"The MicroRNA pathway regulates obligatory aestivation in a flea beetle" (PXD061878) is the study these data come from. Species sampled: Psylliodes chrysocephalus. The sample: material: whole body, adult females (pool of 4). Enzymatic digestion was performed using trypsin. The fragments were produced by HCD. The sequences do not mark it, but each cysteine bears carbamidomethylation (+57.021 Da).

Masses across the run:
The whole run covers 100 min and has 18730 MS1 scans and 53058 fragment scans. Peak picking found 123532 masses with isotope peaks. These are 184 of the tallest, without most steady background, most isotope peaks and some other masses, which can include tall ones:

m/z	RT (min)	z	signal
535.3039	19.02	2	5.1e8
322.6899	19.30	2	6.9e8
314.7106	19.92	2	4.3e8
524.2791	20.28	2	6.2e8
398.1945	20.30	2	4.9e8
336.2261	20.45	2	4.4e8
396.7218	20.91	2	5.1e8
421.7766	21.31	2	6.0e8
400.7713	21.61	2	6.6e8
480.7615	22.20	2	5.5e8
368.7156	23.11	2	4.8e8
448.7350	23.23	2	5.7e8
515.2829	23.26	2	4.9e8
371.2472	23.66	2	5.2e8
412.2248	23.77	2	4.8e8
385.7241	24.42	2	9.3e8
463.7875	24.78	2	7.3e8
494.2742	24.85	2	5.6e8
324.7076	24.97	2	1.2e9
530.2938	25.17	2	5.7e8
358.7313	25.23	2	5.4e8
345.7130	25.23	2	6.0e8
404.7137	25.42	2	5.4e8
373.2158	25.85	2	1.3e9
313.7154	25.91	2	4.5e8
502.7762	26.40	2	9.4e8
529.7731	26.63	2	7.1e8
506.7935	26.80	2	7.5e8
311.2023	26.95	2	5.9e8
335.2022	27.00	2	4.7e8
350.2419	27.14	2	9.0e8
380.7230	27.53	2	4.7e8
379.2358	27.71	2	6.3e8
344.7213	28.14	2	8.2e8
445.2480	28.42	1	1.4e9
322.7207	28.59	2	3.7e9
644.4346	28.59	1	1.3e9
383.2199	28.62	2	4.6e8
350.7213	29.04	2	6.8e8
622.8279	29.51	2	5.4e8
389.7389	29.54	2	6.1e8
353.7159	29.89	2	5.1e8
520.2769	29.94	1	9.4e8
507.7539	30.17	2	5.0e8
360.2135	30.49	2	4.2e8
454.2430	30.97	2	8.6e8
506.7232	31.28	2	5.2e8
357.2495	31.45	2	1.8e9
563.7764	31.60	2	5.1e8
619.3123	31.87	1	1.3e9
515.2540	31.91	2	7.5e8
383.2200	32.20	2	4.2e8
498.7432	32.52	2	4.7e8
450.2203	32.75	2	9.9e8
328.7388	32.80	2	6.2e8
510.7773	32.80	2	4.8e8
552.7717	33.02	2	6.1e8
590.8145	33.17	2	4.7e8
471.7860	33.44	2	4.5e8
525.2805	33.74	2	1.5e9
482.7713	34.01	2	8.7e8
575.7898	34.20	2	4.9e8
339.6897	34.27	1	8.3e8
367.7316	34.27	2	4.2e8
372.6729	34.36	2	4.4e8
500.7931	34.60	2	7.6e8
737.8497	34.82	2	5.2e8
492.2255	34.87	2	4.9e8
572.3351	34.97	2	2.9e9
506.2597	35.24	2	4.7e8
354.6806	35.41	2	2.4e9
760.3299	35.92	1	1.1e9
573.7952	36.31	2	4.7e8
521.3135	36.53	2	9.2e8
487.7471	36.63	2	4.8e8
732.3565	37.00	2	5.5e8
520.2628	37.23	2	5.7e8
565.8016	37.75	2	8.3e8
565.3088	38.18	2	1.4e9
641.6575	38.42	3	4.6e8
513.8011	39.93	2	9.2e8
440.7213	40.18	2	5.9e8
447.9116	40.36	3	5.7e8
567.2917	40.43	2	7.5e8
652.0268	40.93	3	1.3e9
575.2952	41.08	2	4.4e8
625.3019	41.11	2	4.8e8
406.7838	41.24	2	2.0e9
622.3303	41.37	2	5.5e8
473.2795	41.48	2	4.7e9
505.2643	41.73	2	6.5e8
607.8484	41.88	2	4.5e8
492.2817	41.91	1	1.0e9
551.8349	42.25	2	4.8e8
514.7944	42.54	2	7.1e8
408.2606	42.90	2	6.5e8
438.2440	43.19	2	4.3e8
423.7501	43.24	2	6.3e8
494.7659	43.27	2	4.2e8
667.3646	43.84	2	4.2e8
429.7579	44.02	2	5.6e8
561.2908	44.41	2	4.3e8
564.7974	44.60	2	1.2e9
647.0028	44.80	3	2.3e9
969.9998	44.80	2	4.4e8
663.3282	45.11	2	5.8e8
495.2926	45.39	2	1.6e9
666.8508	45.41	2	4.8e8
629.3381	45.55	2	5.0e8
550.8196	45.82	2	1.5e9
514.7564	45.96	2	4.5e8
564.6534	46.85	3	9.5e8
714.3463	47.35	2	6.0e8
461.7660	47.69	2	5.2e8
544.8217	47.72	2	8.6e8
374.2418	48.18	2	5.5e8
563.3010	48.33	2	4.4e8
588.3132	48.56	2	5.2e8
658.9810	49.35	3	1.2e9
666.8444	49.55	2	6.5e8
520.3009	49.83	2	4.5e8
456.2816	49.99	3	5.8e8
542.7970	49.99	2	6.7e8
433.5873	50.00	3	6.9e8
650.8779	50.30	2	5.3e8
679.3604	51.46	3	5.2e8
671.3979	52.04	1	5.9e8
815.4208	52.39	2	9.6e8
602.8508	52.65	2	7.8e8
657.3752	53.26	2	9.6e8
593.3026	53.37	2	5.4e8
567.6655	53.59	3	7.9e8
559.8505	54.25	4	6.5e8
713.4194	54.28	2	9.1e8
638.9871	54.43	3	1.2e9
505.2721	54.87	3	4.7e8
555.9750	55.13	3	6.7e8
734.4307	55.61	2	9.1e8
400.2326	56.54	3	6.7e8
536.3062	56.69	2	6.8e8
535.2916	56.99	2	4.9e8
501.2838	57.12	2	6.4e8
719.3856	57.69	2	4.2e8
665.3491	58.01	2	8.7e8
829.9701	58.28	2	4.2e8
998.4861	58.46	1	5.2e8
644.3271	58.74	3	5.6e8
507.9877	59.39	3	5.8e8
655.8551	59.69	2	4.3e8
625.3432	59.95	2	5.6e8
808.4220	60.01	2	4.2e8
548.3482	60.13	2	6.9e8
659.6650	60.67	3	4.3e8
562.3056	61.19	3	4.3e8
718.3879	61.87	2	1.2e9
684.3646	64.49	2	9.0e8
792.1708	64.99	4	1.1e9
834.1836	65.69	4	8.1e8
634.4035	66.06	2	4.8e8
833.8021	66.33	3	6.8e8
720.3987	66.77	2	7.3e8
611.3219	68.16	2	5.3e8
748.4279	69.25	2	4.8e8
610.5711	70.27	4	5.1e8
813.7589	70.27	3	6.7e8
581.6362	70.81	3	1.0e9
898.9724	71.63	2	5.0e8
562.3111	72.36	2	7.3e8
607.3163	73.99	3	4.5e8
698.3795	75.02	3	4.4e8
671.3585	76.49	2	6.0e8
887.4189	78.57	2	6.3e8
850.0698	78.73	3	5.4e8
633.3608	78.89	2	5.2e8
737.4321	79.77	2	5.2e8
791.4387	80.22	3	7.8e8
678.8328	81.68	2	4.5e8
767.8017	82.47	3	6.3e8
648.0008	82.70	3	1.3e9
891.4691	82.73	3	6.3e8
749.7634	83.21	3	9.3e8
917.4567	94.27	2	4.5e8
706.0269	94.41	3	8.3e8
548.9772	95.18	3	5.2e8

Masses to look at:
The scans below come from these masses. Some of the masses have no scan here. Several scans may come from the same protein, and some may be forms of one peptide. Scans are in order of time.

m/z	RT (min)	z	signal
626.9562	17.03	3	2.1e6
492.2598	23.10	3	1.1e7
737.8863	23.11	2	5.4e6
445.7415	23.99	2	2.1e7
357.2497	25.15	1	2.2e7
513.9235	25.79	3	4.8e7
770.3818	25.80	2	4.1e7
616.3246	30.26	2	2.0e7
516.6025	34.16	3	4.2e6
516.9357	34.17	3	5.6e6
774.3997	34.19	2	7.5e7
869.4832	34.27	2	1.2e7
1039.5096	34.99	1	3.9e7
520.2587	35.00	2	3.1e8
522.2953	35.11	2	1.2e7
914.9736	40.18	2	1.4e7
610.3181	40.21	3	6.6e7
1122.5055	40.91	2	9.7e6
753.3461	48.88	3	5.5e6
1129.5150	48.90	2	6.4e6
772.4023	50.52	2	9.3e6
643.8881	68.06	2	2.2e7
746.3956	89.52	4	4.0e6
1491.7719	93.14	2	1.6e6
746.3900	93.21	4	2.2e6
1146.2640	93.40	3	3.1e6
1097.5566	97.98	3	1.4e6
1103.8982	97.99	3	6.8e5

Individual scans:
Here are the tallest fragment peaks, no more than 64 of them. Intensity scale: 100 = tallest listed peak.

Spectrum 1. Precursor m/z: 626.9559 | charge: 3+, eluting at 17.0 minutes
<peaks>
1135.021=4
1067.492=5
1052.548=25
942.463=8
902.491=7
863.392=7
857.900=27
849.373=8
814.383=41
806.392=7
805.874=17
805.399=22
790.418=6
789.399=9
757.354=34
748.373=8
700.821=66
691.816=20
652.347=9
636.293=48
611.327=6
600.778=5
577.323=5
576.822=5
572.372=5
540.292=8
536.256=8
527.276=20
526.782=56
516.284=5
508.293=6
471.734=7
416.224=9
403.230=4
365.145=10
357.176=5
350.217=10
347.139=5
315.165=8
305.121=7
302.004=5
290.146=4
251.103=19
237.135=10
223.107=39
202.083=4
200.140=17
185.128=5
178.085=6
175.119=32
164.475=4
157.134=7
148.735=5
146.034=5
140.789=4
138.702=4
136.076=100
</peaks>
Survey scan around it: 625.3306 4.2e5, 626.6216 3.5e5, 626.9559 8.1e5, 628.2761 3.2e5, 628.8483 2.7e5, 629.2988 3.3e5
Call: YSNLEAEEHGHAHLDR isolated at M+1
Reliability: secure
Alternative assignments: none close
From: Endoplasmic reticulum transmembrane protein (PSYICH_LOCUS13685, A0A9P0D318)
Interpreted peaks: 175.12 y1 | 290.15 y2 | 403.23 y3 | 540.29 y4 | 611.33 y5 | 748.37 y6 | 805.40 y7 | 942.46 y8 | 471.73 y8^2+ | 536.26 y9^2+ | 600.78 y10^2+ | 636.29 y11^2+ | 700.82 y12^2+ | 757.35 y13^2+ | 814.38 y14^2+ | 857.90 y15^2+ | 251.10 b2 | 365.15 b3 | 691.82 y12-H2O^2+ | 805.87 y14-NH3^2+ | 849.37 y15-NH3^2+ | 347.14 b3-H2O | 223.11 a2 | 202.08 int SN | 315.17 int SNL | 357.18 int NLE | 136.08 Y immonium

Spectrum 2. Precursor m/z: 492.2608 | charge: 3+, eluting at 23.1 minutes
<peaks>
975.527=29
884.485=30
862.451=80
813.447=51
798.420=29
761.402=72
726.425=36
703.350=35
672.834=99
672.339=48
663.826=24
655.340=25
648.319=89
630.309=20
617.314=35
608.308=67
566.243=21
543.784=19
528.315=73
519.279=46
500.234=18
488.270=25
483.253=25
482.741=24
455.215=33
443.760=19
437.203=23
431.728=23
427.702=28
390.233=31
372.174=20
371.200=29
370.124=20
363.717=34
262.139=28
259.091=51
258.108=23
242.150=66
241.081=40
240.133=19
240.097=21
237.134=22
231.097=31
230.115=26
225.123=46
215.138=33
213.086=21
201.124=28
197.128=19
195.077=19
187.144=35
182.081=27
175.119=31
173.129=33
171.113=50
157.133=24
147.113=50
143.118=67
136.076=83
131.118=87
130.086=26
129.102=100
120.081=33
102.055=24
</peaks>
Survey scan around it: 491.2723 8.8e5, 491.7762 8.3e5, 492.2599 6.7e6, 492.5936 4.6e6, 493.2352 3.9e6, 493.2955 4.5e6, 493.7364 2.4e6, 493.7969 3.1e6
Call: LQEELTLEEKDK
Reliability: secure
Alternative assignments: none close
From: Endoplasmic reticulum transmembrane protein (PSYICH_LOCUS13685, A0A9P0D318)
Interpreted peaks: 147.11 y1 | 262.14 y2 | 390.23 y3 | 519.28 y4 | 648.32 y5 | 761.40 y6 | 862.45 y7 | 431.73 y7^2+ | 975.53 y8 | 488.27 y8^2+ | 617.31 y10^2+ | 242.15 b2 | 500.23 b4 | 129.10 y1-H2O | 130.09 y1-NH3 | 630.31 y5-H2O | 543.78 y9-H2O^2+ | 608.31 y10-H2O^2+ | 672.34 y11-H2O^2+ | 672.83 y11-NH3^2+ | 225.12 b2-NH3 | 372.17 int EEL | 102.06 E immonium

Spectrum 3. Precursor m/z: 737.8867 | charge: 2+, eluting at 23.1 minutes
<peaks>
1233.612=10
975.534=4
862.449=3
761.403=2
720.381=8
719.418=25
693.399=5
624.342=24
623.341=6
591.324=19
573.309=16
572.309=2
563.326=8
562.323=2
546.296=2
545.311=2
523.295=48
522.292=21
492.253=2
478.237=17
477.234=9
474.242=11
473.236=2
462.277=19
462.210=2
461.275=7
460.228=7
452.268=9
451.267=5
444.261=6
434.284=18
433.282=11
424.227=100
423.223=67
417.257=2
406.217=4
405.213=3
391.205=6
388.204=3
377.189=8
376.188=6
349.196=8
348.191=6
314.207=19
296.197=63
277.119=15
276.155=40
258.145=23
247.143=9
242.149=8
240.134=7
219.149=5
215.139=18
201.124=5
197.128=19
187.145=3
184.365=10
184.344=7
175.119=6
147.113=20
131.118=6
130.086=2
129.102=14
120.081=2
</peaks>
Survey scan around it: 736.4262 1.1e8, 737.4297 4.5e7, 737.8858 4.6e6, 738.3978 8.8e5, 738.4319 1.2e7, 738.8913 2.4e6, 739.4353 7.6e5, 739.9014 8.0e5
The same neutral mass as scan 2, in a different charge state and at about the same time. Recurring here: scan 2's b2, y1, y6, y7 and y8.
Call: LQEELTLEEKDK
Reliability: probable
Alternative assignments: none close
From: Endoplasmic reticulum transmembrane protein (PSYICH_LOCUS13685, A0A9P0D318)
Interpreted peaks: 147.11 y1 | 761.40 y6 | 862.45 y7 | 975.53 y8 | 1233.61 y10 | 242.15 b2 | 129.10 y1-H2O | 130.09 y1-NH3

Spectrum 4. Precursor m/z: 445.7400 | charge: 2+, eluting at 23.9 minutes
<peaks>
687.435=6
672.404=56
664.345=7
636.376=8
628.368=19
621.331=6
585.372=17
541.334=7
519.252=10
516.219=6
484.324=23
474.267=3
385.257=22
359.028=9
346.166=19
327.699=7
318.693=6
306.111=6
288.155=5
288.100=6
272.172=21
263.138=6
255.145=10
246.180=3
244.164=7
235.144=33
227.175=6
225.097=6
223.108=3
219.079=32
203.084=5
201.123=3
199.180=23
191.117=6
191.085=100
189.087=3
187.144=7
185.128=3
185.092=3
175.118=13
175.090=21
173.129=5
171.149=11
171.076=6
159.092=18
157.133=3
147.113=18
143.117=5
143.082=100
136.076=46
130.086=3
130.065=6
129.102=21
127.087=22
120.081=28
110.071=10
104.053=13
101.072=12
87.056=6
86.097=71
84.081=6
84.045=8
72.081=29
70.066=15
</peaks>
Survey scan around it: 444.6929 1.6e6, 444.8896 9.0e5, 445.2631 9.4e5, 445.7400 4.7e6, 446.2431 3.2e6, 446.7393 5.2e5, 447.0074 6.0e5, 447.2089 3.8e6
Call: M[+15.9949]ASLSLPR
Reliability: uncertain
Alternative assignments: none close
From: Huntingtin-interacting protein 1 (PSYICH_LOCUS3666, A0A9P0CQH9), if the peptide is right
Interpreted peaks: 175.12 y1 | 272.17 y2 | 385.26 y3 | 585.37 y5 | 672.40 y6 | 219.08 b2 | 306.11 b3 | 255.15 y2-NH3 | 327.70 y6-H2O^2+ | 288.10 b3-H2O | 191.09 a2 | 288.16 int SLS | 70.07 P immonium | 86.10 L/I immonium | 104.05 M immonium

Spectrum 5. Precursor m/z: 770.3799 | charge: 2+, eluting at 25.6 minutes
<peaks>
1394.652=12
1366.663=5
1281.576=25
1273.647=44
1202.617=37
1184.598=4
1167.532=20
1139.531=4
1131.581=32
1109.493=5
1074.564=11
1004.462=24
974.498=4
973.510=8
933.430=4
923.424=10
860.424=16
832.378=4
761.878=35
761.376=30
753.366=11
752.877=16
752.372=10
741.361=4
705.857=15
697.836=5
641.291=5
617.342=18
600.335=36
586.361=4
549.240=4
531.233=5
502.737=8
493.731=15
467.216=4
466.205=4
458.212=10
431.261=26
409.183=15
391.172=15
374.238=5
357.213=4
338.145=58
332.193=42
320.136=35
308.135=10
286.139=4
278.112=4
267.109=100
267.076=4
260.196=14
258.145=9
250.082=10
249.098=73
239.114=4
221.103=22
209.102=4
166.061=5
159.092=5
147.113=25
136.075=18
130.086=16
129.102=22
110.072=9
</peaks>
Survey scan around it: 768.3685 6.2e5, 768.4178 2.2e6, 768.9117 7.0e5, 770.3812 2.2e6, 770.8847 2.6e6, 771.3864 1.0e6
Call: EHAAGTINEWVGQK
Reliability: secure
Alternative assignments: none close
From: Serpin domain-containing protein (PSYICH_LOCUS5974, A0A9P0CSX8)
Interpreted peaks: 147.11 y1 | 332.19 y3 | 431.26 y4 | 617.34 y5 | 860.42 y7 | 973.51 y8 | 1074.56 y9 | 1131.58 y10 | 1202.62 y11 | 1273.65 y12 | 705.86 y13^2+ | 267.11 b2 | 338.15 b3 | 409.18 b4 | 466.21 b5 | 923.42 b9 | 1109.49 b10 | 129.10 y1-H2O | 130.09 y1-NH3 | 258.15 y2-NH3 | 1184.60 y11-H2O | 249.10 b2-H2O | 320.14 b3-H2O | 391.17 b4-H2O | 549.24 b6-H2O | 239.11 a2 | 761.38 p-H2O^2+ | 209.10 int HA | 110.07 H immonium | 159.09 W immonium | 761.88 p-H2O^2+ M+1
Another precursor seems to contribute: RPTNTMMTAYNLK (2+, m/z 770.88): 260.20 y2 | 374.24 y3 | 832.38 b7 | 933.43 b8 | 1004.46 b9 | 1167.53 b10 | 1281.58 b11 | 1394.65 b12

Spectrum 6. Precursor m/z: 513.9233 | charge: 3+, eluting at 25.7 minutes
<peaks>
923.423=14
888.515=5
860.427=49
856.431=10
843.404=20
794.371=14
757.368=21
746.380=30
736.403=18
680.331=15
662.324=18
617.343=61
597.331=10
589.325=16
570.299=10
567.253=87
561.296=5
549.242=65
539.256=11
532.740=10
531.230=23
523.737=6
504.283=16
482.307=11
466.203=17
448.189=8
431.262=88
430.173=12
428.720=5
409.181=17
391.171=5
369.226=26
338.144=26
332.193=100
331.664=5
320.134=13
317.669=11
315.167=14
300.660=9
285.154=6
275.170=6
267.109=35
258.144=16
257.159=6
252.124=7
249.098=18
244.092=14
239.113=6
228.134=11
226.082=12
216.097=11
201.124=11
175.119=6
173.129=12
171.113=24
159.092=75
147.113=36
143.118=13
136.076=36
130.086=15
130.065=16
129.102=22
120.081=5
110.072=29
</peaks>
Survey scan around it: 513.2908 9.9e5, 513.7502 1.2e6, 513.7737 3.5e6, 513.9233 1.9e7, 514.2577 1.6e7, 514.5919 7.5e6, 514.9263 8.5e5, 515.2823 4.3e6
The same neutral mass as scan 5, in a different charge state and at about the same time. Recurring here: scan 5's b4, b5, b9, y1, y3, y4, y5 and y7.
Call: EHAAGTINEWVGQK
Reliability: secure
Alternative assignments: none close
From: Serpin domain-containing protein (PSYICH_LOCUS5974, A0A9P0CSX8)
Interpreted peaks: 147.11 y1 | 275.17 y2 | 332.19 y3 | 431.26 y4 | 617.34 y5 | 746.38 y6 | 860.43 y7 | 267.11 b2 | 338.14 b3 | 409.18 b4 | 466.20 b5 | 567.25 b6 | 680.33 b7 | 794.37 b8 | 923.42 b9 | 129.10 y1-H2O | 130.09 y1-NH3 | 257.16 y2-H2O | 258.14 y2-NH3 | 315.17 y3-NH3 | 300.66 y5-NH3^2+ | 843.40 y7-NH3 | 249.10 b2-H2O | 320.13 b3-H2O | 391.17 b4-H2O | 448.19 b5-H2O | 549.24 b6-H2O | 662.32 b7-H2O | 331.66 b7-H2O^2+ | 239.11 a2 | 539.26 a6 | 216.10 int NE-CO | 226.08 int NE-H2O | 228.13 int IN | 244.09 int NE | 285.15 int VGQ | 430.17 int NEW | 110.07 H immonium | 159.09 W immonium

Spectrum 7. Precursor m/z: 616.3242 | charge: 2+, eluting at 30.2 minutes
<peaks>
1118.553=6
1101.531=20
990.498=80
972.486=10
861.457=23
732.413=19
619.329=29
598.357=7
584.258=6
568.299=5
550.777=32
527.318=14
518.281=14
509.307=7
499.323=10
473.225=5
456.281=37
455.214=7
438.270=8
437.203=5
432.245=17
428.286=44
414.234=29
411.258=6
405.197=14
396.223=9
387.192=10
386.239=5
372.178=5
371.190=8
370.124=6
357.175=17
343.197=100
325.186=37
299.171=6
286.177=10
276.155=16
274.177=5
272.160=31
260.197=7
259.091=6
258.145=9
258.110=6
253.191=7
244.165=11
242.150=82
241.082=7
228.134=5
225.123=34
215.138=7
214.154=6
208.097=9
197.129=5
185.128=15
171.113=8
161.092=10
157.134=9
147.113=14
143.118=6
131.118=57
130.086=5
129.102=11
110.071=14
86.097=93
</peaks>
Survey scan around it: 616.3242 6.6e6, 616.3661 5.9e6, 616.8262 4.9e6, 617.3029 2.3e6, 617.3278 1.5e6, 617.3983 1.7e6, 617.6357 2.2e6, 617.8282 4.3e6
Relative to scan 3, the neutral mass is about 243.12 Da lighter. Shared peaks include that scan's b2 and y1. Shifted by that mass: that scan's y6 to 518.28 (y4 here), y7 to 619.33 (y5 here), y8 to 732.41 (y6 here), y10 to 990.50 (y8 here).
Call: LQEELTLEEK
Reliability: secure
Alternative assignments: none close
From: Endoplasmic reticulum transmembrane protein (PSYICH_LOCUS13685, A0A9P0D318)
Interpreted peaks: 147.11 y1 | 276.16 y2 | 405.20 y3 | 518.28 y4 | 619.33 y5 | 732.41 y6 | 861.46 y7 | 990.50 y8 | 1118.55 y9 | 242.15 b2 | 371.19 b3 | 129.10 y1-H2O | 130.09 y1-NH3 | 258.15 y2-H2O | 972.49 y8-H2O | 1101.53 y9-NH3 | 550.78 y9-H2O^2+ | 225.12 b2-NH3 | 214.15 a2 | 343.20 a3 | 197.13 int LT-H2O | 215.14 int LT | 241.08 int EE-H2O | 258.11 int QE | 259.09 int EE | 372.18 int EEL | 473.23 int EELT | 86.10 L/I immonium

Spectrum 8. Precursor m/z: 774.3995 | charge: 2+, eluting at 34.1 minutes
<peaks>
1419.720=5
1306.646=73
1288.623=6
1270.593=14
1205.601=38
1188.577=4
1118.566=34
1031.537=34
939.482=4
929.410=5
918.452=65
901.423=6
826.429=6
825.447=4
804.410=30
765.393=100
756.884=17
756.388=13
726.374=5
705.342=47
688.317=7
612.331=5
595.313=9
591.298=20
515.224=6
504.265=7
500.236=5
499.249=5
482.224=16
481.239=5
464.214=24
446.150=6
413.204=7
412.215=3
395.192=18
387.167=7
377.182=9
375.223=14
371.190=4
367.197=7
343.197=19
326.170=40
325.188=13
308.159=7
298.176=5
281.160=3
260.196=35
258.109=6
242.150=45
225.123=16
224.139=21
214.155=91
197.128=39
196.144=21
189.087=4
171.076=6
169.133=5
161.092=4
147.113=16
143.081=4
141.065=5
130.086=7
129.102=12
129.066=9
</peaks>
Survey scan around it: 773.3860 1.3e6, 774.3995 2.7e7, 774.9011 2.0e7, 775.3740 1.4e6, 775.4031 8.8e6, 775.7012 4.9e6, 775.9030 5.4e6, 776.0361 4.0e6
Call: QLTSSLNVNSEDLK
Reliability: secure
Alternative assignments: none close
From: Serpin domain-containing protein (PSYICH_LOCUS5974, A0A9P0CSX8)
Interpreted peaks: 147.11 y1 | 260.20 y2 | 375.22 y3 | 504.27 y4 | 591.30 y5 | 705.34 y6 | 804.41 y7 | 918.45 y8 | 1031.54 y9 | 1118.57 y10 | 1205.60 y11 | 1306.65 y12 | 1419.72 y13 | 242.15 b2 | 343.20 b3 | 129.10 y1-H2O | 130.09 y1-NH3 | 688.32 y6-NH3 | 901.42 y8-NH3 | 1188.58 y11-NH3 | 224.14 b2-H2O | 225.12 b2-NH3 | 325.19 b3-H2O | 326.17 b3-NH3 | 412.22 b4-H2O | 413.20 b4-NH3 | 499.25 b5-H2O | 500.24 b5-NH3 | 612.33 b6-H2O | 726.37 b7-H2O | 825.45 b8-H2O | 826.43 b8-NH3 | 939.48 b9-H2O | 1270.59 b12-H2O | 214.16 a2 | 765.39 p-H2O^2+ | 161.09 int TS-CO | 171.08 int TS-H2O | 189.09 int TS | 446.15 int NSED

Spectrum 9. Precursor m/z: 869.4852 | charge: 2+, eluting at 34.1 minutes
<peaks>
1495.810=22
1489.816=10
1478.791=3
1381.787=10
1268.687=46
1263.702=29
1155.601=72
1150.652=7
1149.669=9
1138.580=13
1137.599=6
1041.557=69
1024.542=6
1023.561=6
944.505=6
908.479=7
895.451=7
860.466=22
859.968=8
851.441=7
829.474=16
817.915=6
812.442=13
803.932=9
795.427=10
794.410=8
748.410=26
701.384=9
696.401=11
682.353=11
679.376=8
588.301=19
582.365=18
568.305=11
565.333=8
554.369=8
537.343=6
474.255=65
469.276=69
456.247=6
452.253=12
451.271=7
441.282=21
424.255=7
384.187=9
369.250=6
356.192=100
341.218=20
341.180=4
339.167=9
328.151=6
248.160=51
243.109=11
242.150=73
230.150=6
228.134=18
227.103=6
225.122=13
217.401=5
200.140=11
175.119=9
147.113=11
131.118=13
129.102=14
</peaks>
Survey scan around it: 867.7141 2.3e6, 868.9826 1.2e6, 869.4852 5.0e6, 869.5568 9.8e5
Call: IQNLINPDKLNPETK isolated at M+1
Reliability: secure
Alternative assignments: none close
From: Serpin domain-containing protein (PSYICH_LOCUS5974, A0A9P0CSX8)
Interpreted peaks: 147.11 y1 | 248.16 y2 | 474.26 y4 | 588.30 y5 | 701.38 y6 | 829.47 y7 | 944.51 y8 | 1041.56 y9 | 1155.60 y10 | 1268.69 y11 | 1495.81 y13 | 748.41 y13^2+ | 812.44 y14^2+ | 242.15 b2 | 356.19 b3 | 469.28 b4 | 582.37 b5 | 696.40 b6 | 908.48 b8 | 1149.67 b10 | 1263.70 b11 | 1489.82 b13 | 129.10 y1-H2O | 230.15 y2-H2O | 456.25 y4-H2O | 1024.54 y9-NH3 | 1137.60 y10-H2O | 1138.58 y10-NH3 | 1478.79 y13-NH3 | 803.93 y14-NH3^2+ | 225.12 b2-NH3 | 339.17 b3-NH3 | 451.27 b4-H2O | 452.25 b4-NH3 | 565.33 b5-NH3 | 679.38 b6-NH3 | 441.28 a4 | 554.37 a5 | 859.97 p-H2O^2+ | 860.47 p-NH3^2+ | 200.14 int NL-CO | 227.10 int PE | 228.13 int NL | 243.11 int QN | 328.15 int PET | 341.18 int PDK | 341.22 int NLI | 568.31 int PDKLN

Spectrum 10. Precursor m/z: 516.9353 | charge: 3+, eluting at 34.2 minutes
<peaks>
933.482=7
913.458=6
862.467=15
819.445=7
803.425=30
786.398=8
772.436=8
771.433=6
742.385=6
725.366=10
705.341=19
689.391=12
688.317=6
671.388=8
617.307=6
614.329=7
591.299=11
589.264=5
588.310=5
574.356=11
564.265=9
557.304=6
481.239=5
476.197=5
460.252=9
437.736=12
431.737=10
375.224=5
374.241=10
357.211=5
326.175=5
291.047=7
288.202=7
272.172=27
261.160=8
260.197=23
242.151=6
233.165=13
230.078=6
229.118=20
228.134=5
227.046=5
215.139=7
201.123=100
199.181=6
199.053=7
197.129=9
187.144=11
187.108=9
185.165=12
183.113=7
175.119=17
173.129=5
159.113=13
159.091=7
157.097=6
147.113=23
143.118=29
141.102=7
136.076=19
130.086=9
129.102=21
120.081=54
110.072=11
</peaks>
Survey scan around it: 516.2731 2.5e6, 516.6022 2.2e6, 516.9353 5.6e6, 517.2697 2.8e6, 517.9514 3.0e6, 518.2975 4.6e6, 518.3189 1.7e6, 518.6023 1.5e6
Call: QLTSSLNVNSEDLK isolated at M+1
Reliability: probable
Alternative assignments: none close
From: Serpin domain-containing protein (PSYICH_LOCUS5974, A0A9P0CSX8)
Interpreted peaks: 147.11 y1 | 260.20 y2 | 375.22 y3 | 591.30 y5 | 705.34 y6 | 242.15 b2 | 129.10 y1-H2O | 130.09 y1-NH3 | 357.21 y3-H2O | 688.32 y6-NH3 | 786.40 y7-H2O | 326.18 b3-NH3

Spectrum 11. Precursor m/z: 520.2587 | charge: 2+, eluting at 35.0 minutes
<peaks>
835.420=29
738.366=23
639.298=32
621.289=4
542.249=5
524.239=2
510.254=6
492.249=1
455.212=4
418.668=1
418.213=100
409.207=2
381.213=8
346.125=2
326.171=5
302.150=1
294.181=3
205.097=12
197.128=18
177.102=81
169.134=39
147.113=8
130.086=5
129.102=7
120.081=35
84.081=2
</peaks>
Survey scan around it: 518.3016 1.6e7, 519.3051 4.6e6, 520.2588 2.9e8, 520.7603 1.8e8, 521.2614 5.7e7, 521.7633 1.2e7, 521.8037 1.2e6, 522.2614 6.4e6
Call: GFPVEESFK
Reliability: secure
Alternative assignments: none close
From: Serpin domain-containing protein (PSYICH_LOCUS5974, A0A9P0CSX8)
Interpreted peaks: 147.11 y1 | 294.18 y2 | 381.21 y3 | 510.25 y4 | 639.30 y5 | 738.37 y6 | 835.42 y7 | 418.21 y7^2+ | 205.10 b2 | 302.15 b3 | 129.10 y1-H2O | 130.09 y1-NH3 | 492.25 y4-H2O | 621.29 y5-H2O | 409.21 y7-H2O^2+ | 177.10 a2 | 169.13 int PV-CO | 197.13 int PV | 326.17 int PVE | 346.13 int EES | 455.21 int PVEE | 542.25 int PVEES | 84.08 K-NH3 immonium | 120.08 F immonium

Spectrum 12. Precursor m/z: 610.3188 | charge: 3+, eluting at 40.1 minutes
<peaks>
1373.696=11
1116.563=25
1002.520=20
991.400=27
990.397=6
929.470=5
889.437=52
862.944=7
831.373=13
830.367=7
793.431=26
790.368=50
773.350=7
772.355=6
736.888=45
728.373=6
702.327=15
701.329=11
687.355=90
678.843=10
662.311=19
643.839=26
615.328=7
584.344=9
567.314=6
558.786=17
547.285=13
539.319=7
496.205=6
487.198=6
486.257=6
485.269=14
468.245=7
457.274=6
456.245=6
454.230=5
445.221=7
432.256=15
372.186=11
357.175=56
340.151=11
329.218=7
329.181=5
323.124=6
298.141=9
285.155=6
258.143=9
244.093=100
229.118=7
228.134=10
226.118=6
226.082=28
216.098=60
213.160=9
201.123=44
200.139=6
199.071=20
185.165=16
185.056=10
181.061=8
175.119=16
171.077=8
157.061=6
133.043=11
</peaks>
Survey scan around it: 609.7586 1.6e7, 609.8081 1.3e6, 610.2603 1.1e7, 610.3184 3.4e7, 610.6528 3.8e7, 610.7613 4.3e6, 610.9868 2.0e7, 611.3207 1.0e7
Call: NELVSGLNLVQDDKER
Reliability: secure
Alternative assignments: none close
From: Serpin domain-containing protein (PSYICH_LOCUS5974, A0A9P0CSX8)
Interpreted peaks: 175.12 y1 | 432.26 y3 | 547.29 y4 | 662.31 y5 | 790.37 y6 | 889.44 y7 | 445.22 y7^2+ | 1002.52 y8 | 1116.56 y9 | 558.79 y9^2+ | 615.33 y10^2+ | 643.84 y11^2+ | 1373.70 y12 | 687.36 y12^2+ | 736.89 y13^2+ | 793.43 y14^2+ | 244.09 b2 | 357.18 b3 | 456.25 b4 | 772.36 y6-H2O | 678.84 y12-NH3^2+ | 728.37 y13-NH3^2+ | 226.08 b2-H2O | 340.15 b3-NH3 | 216.10 a2 | 329.18 a3 | 185.17 int LV-CO | 200.14 int LN-CO | 213.16 int LV | 228.13 int LN | 258.14 int KE | 285.16 int GLN | 372.19 int SGLN

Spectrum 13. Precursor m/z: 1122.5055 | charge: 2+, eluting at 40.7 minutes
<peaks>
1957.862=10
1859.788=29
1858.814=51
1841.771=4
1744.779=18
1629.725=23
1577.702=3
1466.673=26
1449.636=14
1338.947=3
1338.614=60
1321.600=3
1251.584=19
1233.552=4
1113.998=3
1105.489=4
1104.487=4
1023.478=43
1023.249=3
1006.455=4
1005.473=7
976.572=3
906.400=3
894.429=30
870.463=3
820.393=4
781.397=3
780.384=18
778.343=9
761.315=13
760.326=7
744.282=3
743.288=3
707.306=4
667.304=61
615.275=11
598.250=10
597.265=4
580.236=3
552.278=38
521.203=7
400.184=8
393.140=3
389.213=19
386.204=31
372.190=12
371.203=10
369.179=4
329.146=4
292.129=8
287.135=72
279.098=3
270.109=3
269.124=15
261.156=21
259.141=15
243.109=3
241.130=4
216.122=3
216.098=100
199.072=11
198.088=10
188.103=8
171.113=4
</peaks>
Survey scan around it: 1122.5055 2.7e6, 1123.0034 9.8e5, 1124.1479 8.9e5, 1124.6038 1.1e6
Call: NTAVNDYQSEVENLDYQNK
Reliability: uncertain
Alternative assignments: NTAVNDYQSEVENIDYQNK, uncertain
Mass alone cannot separate the I and L versions.
From: Serpin domain-containing protein (PSYICH_LOCUS5974, A0A9P0CSX8)
Interpreted peaks under the best match: 261.16 y2 | 389.21 y3 | 552.28 y4 | 667.30 y5 | 780.38 y6 | 894.43 y7 | 1023.48 y8 | 1251.58 y10 | 1338.61 y11 | 1466.67 y12 | 1629.73 y13 | 1744.78 y14 | 1858.81 y15 | 1957.86 y16 | 216.10 b2 | 287.14 b3 | 386.20 b4 | 615.28 b6 | 778.34 b7 | 906.40 b8 | 1577.70 b14 | 371.20 y3-H2O | 372.19 y3-NH3 | 1005.47 y8-H2O | 1006.46 y8-NH3 | 1233.55 y10-H2O | 1321.60 y11-NH3 | 1449.64 y12-NH3 | 1841.77 y15-NH3 | 198.09 b2-H2O | 199.07 b2-NH3 | 269.12 b3-H2O | 270.11 b3-NH3 | 369.18 b4-NH3 | 597.27 b6-H2O | 598.25 b6-NH3 | 760.33 b7-H2O | 761.32 b7-NH3 | 188.10 a2 | 259.14 a3 | 1114.00 p-NH3^2+ | 171.11 int AV | 243.11 int QN | 279.10 int DY | 292.13 int YQ | 329.15 int VND | 393.14 int NDY | 400.18 int AVND | 521.20 int NDYQ

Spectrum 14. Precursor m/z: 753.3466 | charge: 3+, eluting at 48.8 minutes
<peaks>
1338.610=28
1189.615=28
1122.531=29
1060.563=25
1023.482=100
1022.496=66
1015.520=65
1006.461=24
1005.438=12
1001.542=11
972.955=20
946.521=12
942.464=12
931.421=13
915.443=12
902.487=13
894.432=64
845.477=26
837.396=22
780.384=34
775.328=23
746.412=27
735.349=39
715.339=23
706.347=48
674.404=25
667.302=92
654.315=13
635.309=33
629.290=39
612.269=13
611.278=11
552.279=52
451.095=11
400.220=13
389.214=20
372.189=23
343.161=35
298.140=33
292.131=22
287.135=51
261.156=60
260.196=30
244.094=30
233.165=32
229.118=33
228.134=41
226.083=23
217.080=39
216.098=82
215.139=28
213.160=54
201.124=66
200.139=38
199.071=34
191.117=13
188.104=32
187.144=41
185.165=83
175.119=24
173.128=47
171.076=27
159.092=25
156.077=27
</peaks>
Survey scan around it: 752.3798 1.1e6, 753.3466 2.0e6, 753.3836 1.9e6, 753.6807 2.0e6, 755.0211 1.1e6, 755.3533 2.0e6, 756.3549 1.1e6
Call: not identified

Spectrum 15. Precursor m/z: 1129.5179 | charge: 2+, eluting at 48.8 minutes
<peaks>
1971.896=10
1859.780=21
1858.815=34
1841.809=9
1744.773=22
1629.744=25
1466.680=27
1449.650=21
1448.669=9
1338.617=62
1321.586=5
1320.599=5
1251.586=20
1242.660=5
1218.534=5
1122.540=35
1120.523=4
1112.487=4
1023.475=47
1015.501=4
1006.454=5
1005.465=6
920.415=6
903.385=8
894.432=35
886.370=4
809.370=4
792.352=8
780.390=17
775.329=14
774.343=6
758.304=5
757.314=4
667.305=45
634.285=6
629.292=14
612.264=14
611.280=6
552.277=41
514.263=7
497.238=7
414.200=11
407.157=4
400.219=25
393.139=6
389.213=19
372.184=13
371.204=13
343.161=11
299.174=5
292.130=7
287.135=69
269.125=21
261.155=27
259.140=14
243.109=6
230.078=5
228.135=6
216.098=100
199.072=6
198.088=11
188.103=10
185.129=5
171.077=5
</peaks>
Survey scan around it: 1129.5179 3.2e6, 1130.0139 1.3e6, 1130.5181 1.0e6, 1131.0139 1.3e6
Call: no reliable match

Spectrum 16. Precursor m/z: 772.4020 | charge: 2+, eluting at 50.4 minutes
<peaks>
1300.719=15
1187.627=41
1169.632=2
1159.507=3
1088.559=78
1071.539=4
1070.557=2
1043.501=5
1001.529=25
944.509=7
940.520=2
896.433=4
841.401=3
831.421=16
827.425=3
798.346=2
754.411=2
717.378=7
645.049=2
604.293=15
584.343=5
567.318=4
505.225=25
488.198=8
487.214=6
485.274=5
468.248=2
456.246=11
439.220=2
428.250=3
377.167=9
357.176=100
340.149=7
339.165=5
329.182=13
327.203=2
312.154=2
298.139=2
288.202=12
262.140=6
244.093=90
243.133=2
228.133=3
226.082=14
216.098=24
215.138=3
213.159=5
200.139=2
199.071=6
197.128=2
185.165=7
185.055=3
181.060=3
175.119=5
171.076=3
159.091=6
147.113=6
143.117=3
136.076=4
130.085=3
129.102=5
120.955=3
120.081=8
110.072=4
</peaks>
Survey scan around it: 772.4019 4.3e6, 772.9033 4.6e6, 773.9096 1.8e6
Relative to scan 12, this peptide measures about 285.15 Da lighter. Shared peaks include scan 12's b2, b3 and b4. Moved by the same mass: that scan's y3 to 147.11 (y1 here), y4 to 262.14 (y2 here), y5 to 377.17 (y3 here), y6 to 505.23 (y4 here), y7 to 604.29 (y5 here).
Call: NELVSGLNLVQDDK
Reliability: secure
Alternative assignments: none close
From: Serpin domain-containing protein (PSYICH_LOCUS5974, A0A9P0CSX8)
Interpreted peaks: 147.11 y1 | 262.14 y2 | 377.17 y3 | 505.23 y4 | 604.29 y5 | 717.38 y6 | 831.42 y7 | 944.51 y8 | 1001.53 y9 | 1088.56 y10 | 1187.63 y11 | 1300.72 y12 | 244.09 b2 | 357.18 b3 | 456.25 b4 | 827.43 b8 | 129.10 y1-H2O | 130.09 y1-NH3 | 487.21 y4-H2O | 488.20 y4-NH3 | 1070.56 y10-H2O | 1071.54 y10-NH3 | 226.08 b2-H2O | 339.17 b3-H2O | 340.15 b3-NH3 | 439.22 b4-NH3 | 216.10 a2 | 329.18 a3 | 428.25 a4 | 185.17 int LV-CO | 200.14 int LN-CO | 213.16 int LV | 215.14 int EL-CO | 228.13 int LN | 243.13 int EL | 327.20 int NLV

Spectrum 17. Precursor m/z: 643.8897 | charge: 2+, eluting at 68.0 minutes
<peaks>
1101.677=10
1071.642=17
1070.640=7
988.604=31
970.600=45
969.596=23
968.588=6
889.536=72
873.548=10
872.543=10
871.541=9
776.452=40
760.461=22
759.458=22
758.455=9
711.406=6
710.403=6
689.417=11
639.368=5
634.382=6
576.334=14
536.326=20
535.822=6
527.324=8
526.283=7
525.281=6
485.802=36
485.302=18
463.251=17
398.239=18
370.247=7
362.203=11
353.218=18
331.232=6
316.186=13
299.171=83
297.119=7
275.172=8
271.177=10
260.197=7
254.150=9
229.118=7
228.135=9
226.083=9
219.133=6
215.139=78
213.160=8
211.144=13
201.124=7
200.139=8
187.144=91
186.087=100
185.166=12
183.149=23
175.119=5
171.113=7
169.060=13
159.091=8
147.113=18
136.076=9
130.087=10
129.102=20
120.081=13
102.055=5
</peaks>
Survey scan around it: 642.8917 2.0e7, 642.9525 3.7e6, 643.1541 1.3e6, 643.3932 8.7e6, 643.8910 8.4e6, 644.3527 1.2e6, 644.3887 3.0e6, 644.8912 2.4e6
Call: ANLVLSLLTSGAK
Reliability: secure
Alternative assignments: none close
From: Serpin domain-containing protein (PSYICH_LOCUS5974, A0A9P0CSX8)
Interpreted peaks: 147.11 y1 | 275.17 y3 | 362.20 y4 | 463.25 y5 | 576.33 y6 | 689.42 y7 | 776.45 y8 | 889.54 y9 | 988.60 y10 | 186.09 b2 | 299.17 b3 | 398.24 b4 | 129.10 y1-H2O | 130.09 y1-NH3 | 200.14 y2-H2O | 201.12 y2-NH3 | 970.60 y10-H2O | 485.80 y10-H2O^2+ | 169.06 b2-NH3 | 271.18 a3 | 370.25 a4 | 185.17 int LV-CO | 187.14 int LT-CO | 213.16 int LV | 215.14 int LT | 228.14 int NL

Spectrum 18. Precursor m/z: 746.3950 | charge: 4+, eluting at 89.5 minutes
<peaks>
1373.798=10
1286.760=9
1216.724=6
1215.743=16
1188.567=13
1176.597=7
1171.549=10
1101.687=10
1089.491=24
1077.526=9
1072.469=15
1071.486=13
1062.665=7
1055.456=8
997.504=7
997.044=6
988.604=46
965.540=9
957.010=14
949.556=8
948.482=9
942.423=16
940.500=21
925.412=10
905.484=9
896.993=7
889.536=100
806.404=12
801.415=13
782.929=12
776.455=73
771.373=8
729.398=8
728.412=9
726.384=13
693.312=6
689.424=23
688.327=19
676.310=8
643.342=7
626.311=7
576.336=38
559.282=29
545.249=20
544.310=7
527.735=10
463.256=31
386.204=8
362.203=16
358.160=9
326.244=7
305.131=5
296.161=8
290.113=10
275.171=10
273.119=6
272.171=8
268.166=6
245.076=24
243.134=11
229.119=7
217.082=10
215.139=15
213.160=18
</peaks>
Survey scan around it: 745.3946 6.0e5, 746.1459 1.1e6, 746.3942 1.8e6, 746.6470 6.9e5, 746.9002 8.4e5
Call: ELANTQNGNFVYSGLSANLVLSLLTSGAK isolated at M+1
Reliability: secure
Alternative assignments: none close
From: Serpin domain-containing protein (PSYICH_LOCUS5974, A0A9P0CSX8)
Interpreted peaks: 275.17 y3 | 362.20 y4 | 463.26 y5 | 576.34 y6 | 689.42 y7 | 776.46 y8 | 889.54 y9 | 988.60 y10 | 1101.69 y11 | 1215.74 y12 | 1286.76 y13 | 1373.80 y14 | 243.13 b2 | 771.37 b7 | 942.42 b9 | 1089.49 b10 | 1188.57 b11 | 296.16 b3-H2O | 925.41 b9-NH3 | 1071.49 b10-H2O | 1072.47 b10-NH3 | 1171.55 b11-NH3 | 215.14 a2 | 213.16 int LV | 273.12 int SAN | 326.24 int LVL | 386.20 int LSAN

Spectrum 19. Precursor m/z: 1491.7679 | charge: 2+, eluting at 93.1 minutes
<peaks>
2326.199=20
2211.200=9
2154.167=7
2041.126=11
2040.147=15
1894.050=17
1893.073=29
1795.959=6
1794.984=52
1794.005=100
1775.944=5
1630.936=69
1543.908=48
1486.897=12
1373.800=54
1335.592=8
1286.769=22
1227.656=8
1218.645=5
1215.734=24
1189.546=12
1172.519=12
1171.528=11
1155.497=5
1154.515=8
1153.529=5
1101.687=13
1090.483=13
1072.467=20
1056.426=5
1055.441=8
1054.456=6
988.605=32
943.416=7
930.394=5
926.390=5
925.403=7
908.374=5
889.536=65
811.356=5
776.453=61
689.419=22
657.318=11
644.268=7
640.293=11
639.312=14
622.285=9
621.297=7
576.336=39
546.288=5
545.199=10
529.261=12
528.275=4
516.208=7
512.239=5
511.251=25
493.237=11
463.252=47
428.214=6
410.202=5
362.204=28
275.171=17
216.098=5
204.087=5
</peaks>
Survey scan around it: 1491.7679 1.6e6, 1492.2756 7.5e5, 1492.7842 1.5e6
Relative to scan 17, this peptide measures about 1695.76 Da heavier. The peaks in common include that scan's y3, y4, y5, y6, y7, y8, y9 and y10.
Call: ELANTQN[+0.9840]GNFVYSGLSANLVLSLLTSGAK
Reliability: probable
Alternative assignments: none close
From: Serpin domain-containing protein (PSYICH_LOCUS5974, A0A9P0CSX8)
Interpreted peaks: 275.17 y3 | 362.20 y4 | 463.25 y5 | 576.34 y6 | 689.42 y7 | 776.45 y8 | 889.54 y9 | 988.61 y10 | 1101.69 y11 | 1215.73 y12 | 1286.77 y13 | 1373.80 y14 | 1486.90 y15 | 1543.91 y16 | 1630.94 y17 | 1794.01 y18 | 1893.07 y19 | 2040.15 y20 | 2154.17 y21 | 2211.20 y22 | 1227.66 y24^2+ | 428.21 b4 | 529.26 b5 | 657.32 b6 | 943.42 b9 | 1090.48 b10 | 1189.55 b11 | 1218.65 y24-H2O^2+ | 410.20 b4-H2O | 511.25 b5-H2O | 512.24 b5-NH3 | 639.31 b6-H2O | 640.29 b6-NH3 | 811.36 b8-H2O | 925.40 b9-H2O | 926.39 b9-NH3 | 1072.47 b10-H2O | 1171.53 b11-H2O | 1172.52 b11-NH3 | 1335.59 b12-NH3 | 216.10 int NT

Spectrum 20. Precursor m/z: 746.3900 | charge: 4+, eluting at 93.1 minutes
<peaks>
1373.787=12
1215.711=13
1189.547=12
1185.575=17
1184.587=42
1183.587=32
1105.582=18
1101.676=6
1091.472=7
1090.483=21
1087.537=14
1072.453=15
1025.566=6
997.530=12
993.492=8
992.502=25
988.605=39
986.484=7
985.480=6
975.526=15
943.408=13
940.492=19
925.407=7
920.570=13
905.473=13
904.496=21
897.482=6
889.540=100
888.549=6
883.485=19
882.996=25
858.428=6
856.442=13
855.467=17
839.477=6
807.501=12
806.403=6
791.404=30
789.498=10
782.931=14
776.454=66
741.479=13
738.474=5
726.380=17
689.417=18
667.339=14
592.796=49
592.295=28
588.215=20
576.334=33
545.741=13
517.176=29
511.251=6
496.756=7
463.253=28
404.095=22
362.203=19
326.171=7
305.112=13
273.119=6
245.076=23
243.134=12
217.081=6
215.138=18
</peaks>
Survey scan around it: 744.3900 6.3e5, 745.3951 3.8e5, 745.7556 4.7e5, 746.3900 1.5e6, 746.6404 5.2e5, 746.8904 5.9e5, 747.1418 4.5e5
Same neutral mass as scan 19, at another charge and at about the same time. Shared peaks include scan 19's y6, y7, y8, y9, y10, y11, y12 and y14.
Call: ELANTQN[+0.9840]GNFVYSGLSANLVLSLLTSGAK
Reliability: favoured
Alternative assignments: ELANTQNGN[+0.9840]FVYSGLSANLVLSLLTSGAK, outside chance; ELANTQ[+0.9840]NGNFVYSGLSANLVLSLLTSGAK, outside chance
Same sequence; the site is what is uncertain.
From: Serpin domain-containing protein (PSYICH_LOCUS5974, A0A9P0CSX8)
Interpreted peaks under the best match: 362.20 y4 | 463.25 y5 | 576.33 y6 | 689.42 y7 | 776.45 y8 | 889.54 y9 | 988.61 y10 | 1101.68 y11 | 1215.71 y12 | 1373.79 y14 | 243.13 b2 | 943.41 b9 | 1090.48 b10 | 1189.55 b11 | 511.25 b5-H2O | 925.41 b9-H2O | 1072.45 b10-H2O | 215.14 a2 | 273.12 int SAN

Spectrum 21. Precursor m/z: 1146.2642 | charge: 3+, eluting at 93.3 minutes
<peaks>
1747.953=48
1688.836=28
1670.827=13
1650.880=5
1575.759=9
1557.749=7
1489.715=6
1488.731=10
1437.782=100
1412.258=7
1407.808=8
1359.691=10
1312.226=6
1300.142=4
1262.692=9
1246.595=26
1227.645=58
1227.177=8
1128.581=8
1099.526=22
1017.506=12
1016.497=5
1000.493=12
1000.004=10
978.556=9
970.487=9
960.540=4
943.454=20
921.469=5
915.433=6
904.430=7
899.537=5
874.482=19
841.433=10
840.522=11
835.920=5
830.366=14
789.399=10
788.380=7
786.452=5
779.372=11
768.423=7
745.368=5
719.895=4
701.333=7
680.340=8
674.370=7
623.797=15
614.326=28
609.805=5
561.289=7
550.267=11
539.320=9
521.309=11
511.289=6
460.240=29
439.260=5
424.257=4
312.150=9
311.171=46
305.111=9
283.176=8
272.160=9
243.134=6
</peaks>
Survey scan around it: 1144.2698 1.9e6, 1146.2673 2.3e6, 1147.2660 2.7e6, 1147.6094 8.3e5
Call: KQIEDQVEEFLESLPNVPIPILDDLTPSEK isolated at M+1
Reliability: secure
Alternative assignments: none close
From: Uncharacterized protein (PSYICH_LOCUS12173, A0A9P0GI75)
Interpreted peaks: 460.24 y4 | 561.29 y5 | 674.37 y6 | 789.40 y7 | 904.43 y8 | 1017.51 y9 | 1227.65 y11 | 1437.78 y13 | 1650.88 y15 | 1747.95 y16 | 874.48 y16^2+ | 841.43 b7 | 970.49 b8 | 1099.53 b9 | 550.27 b9^2+ | 1246.60 b10 | 623.80 b10^2+ | 1359.69 b11 | 680.34 b11^2+ | 1488.73 b12 | 1575.76 b13 | 788.38 b13^2+ | 1688.84 b14 | 1000.00 b17^2+ | 1000.49 y9-NH3 | 1557.75 b13-H2O | 779.37 b13-H2O^2+ | 1670.83 b14-H2O | 835.92 b14-H2O^2+ | 243.13 int IE | 311.17 int PNV | 424.26 int LPNV | 521.31 int PNVPI

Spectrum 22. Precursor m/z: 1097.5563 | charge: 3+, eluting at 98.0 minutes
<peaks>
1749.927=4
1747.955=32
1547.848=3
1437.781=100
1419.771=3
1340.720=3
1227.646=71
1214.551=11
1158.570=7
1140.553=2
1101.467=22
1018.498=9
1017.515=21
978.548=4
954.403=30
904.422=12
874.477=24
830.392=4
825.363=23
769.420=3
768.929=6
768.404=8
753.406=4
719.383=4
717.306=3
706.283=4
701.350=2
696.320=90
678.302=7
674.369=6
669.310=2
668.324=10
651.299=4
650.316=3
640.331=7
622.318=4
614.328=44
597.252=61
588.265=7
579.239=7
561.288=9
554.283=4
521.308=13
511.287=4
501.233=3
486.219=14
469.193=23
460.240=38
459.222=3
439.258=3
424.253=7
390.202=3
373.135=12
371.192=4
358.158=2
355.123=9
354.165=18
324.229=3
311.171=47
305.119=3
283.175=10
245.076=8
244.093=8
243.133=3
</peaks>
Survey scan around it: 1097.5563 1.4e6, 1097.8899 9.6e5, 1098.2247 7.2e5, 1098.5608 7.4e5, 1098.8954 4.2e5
Call: [-17.0265]-QIEDQVEEFLESLPNVPIPILDDLTPSEK
Reliability: secure
Alternative assignments: none close
From: Uncharacterized protein (PSYICH_LOCUS12173, A0A9P0GI75)
Interpreted peaks: 460.24 y4 | 561.29 y5 | 674.37 y6 | 904.42 y8 | 1017.52 y9 | 1227.65 y11 | 614.33 y11^2+ | 1340.72 y12 | 1437.78 y13 | 768.93 y14^2+ | 1747.96 y16 | 874.48 y16^2+ | 354.17 b3 | 469.19 b4 | 597.25 b5 | 696.32 b6 | 825.36 b7 | 954.40 b8 | 1101.47 b9 | 1214.55 b10 | 1419.77 y13-H2O | 579.24 b5-H2O | 678.30 b6-H2O | 668.32 a6 | 243.13 int IE | 244.09 int DQ | 245.08 int ED | 311.17 int PNV | 324.23 int IPI | 355.12 int EDQ-H2O | 358.16 int IED | 373.14 int EDQ | 390.20 int EFL | 424.25 int LPNV | 439.26 int PILD | 486.22 int IEDQ | 521.31 int PNVPI | 554.28 int PILDD

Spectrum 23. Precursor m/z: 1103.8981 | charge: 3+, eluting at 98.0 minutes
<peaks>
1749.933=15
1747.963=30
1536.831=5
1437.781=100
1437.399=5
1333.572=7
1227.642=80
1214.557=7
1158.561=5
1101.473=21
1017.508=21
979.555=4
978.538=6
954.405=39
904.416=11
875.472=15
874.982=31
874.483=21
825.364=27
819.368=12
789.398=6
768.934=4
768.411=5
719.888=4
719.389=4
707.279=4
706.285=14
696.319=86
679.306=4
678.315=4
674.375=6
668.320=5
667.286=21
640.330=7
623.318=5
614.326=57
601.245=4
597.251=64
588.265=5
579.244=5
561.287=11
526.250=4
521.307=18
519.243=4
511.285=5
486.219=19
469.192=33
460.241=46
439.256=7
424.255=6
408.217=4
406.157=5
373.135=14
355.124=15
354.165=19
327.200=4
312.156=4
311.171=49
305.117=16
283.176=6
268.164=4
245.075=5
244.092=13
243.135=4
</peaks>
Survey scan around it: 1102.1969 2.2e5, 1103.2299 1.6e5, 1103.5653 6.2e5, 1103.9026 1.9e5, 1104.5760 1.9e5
Call: Q[+0.9840]IEDQVEEFLESLPNVPIPILDDLTPSEK isolated at M+1
Reliability: favoured
Alternative assignments: QIEDQVEEFLESLPNVPIPILDDLTPSEK isolated at M+2, outside chance
The 1 Da shift has two readings: isotope or deamidation.
From: Uncharacterized protein (PSYICH_LOCUS12173, A0A9P0GI75)
Interpreted peaks under the best match: 460.24 y4 | 561.29 y5 | 674.38 y6 | 789.40 y7 | 904.42 y8 | 1017.51 y9 | 1227.64 y11 | 614.33 y11^2+ | 1437.78 y13 | 719.39 y13^2+ | 1536.83 y14 | 768.93 y14^2+ | 1747.96 y16 | 874.48 y16^2+ | 243.14 b2 | 354.17 b3-H2O | 469.19 b4-H2O | 597.25 b5-H2O | 696.32 b6-H2O | 825.36 b7-H2O | 954.41 b8-H2O | 1101.47 b9-H2O | 1214.56 b10-H2O | 244.09 int DQ | 245.08 int ED | 311.17 int PNV | 355.12 int EDQ-H2O | 373.14 int EDQ | 406.16 int EEF | 424.26 int LPNV | 439.26 int PILD | 486.22 int IEDQ | 519.24 int EEFL | 521.31 int PNVPI | 719.89 y13^2+ M+1 | 874.98 y16^2+ M+1

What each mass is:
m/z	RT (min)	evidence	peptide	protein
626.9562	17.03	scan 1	YSNLEAEEHGHAHLDR isolated at M+1	Endoplasmic reticulum transmembrane protein (A0A9P0D318)
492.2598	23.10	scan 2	LQEELTLEEKDK	Endoplasmic reticulum transmembrane protein (A0A9P0D318)
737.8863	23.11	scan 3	LQEELTLEEKDK	Endoplasmic reticulum transmembrane protein (A0A9P0D318)
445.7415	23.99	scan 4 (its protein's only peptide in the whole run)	M[+15.9949]ASLSLPR (uncertain)	Huntingtin-interacting protein 1 (A0A9P0CQH9), if the peptide is right (rests on one peptide)
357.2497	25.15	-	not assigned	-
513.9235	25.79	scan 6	EHAAGTINEWVGQK	Serpin domain-containing protein (A0A9P0CSX8)
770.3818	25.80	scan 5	EHAAGTINEWVGQK	Serpin domain-containing protein (A0A9P0CSX8)
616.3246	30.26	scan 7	LQEELTLEEK	Endoplasmic reticulum transmembrane protein (A0A9P0D318)
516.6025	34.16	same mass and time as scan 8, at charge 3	QLTSSLNVNSEDLK	Serpin domain-containing protein (A0A9P0CSX8)
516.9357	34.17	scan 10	QLTSSLNVNSEDLK isolated at M+1	Serpin domain-containing protein (A0A9P0CSX8)
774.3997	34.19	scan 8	QLTSSLNVNSEDLK	Serpin domain-containing protein (A0A9P0CSX8)
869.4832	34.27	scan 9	IQNLINPDKLNPETK isolated at M+1	Serpin domain-containing protein (A0A9P0CSX8)
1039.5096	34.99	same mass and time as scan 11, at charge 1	GFPVEESFK	Serpin domain-containing protein (A0A9P0CSX8)
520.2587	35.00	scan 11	GFPVEESFK	Serpin domain-containing protein (A0A9P0CSX8)
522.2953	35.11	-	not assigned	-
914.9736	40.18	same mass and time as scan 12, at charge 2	NELVSGLNLVQDDKER	Serpin domain-containing protein (A0A9P0CSX8)
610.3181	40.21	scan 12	NELVSGLNLVQDDKER	Serpin domain-containing protein (A0A9P0CSX8)
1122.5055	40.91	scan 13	NTAVNDYQSEVENLDYQNK (I or L uncertain)	Serpin domain-containing protein (A0A9P0CSX8)
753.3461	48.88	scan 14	not assigned	-
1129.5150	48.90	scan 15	not assigned	-
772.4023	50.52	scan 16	NELVSGLNLVQDDK	Serpin domain-containing protein (A0A9P0CSX8)
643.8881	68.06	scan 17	ANLVLSLLTSGAK	Serpin domain-containing protein (A0A9P0CSX8)
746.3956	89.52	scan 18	ELANTQNGNFVYSGLSANLVLSLLTSGAK isolated at M+1	Serpin domain-containing protein (A0A9P0CSX8)
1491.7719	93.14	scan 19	ELANTQN[+0.9840]GNFVYSGLSANLVLSLLTSGAK	Serpin domain-containing protein (A0A9P0CSX8)
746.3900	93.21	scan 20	ELANTQN[+0.9840]GNFVYSGLSANLVLSLLTSGAK (site uncertain)	Serpin domain-containing protein (A0A9P0CSX8)
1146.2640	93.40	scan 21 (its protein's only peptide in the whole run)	KQIEDQVEEFLESLPNVPIPILDDLTPSEK isolated at M+1	Uncharacterized protein (A0A9P0GI75) (rests on one peptide)
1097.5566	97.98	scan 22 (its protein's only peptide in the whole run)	[-17.0265]-QIEDQVEEFLESLPNVPIPILDDLTPSEK	Uncharacterized protein (A0A9P0GI75) (rests on one peptide)
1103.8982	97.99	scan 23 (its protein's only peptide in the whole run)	Q[+0.9840]IEDQVEEFLESLPNVPIPILDDLTPSEK isolated at M+1 (uncertain)	Uncharacterized protein (A0A9P0GI75) (rests on one peptide)

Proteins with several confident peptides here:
- Scans 1, 2, 3 and 7: 3 peptides of Endoplasmic reticulum transmembrane protein (PSYICH_LOCUS13685, A0A9P0D318). These scans cover residues 73-88 and 180-191 of its 230 residues.
- Scans 5, 6, 8, 9, 10, 11, 12, 13, 16, 17, 18, 19 and 20: 9 peptides of Serpin domain-containing protein (PSYICH_LOCUS5974, A0A9P0CSX8). These scans cover residues 41-69, 74-89, 95-108, 120-161 and 166-180 of its 389 residues.
- Scans 21, 22 and 23: 2 peptides of Uncharacterized protein (PSYICH_LOCUS12173, A0A9P0GI75). These scans cover residues 86-115 of its 124 residues.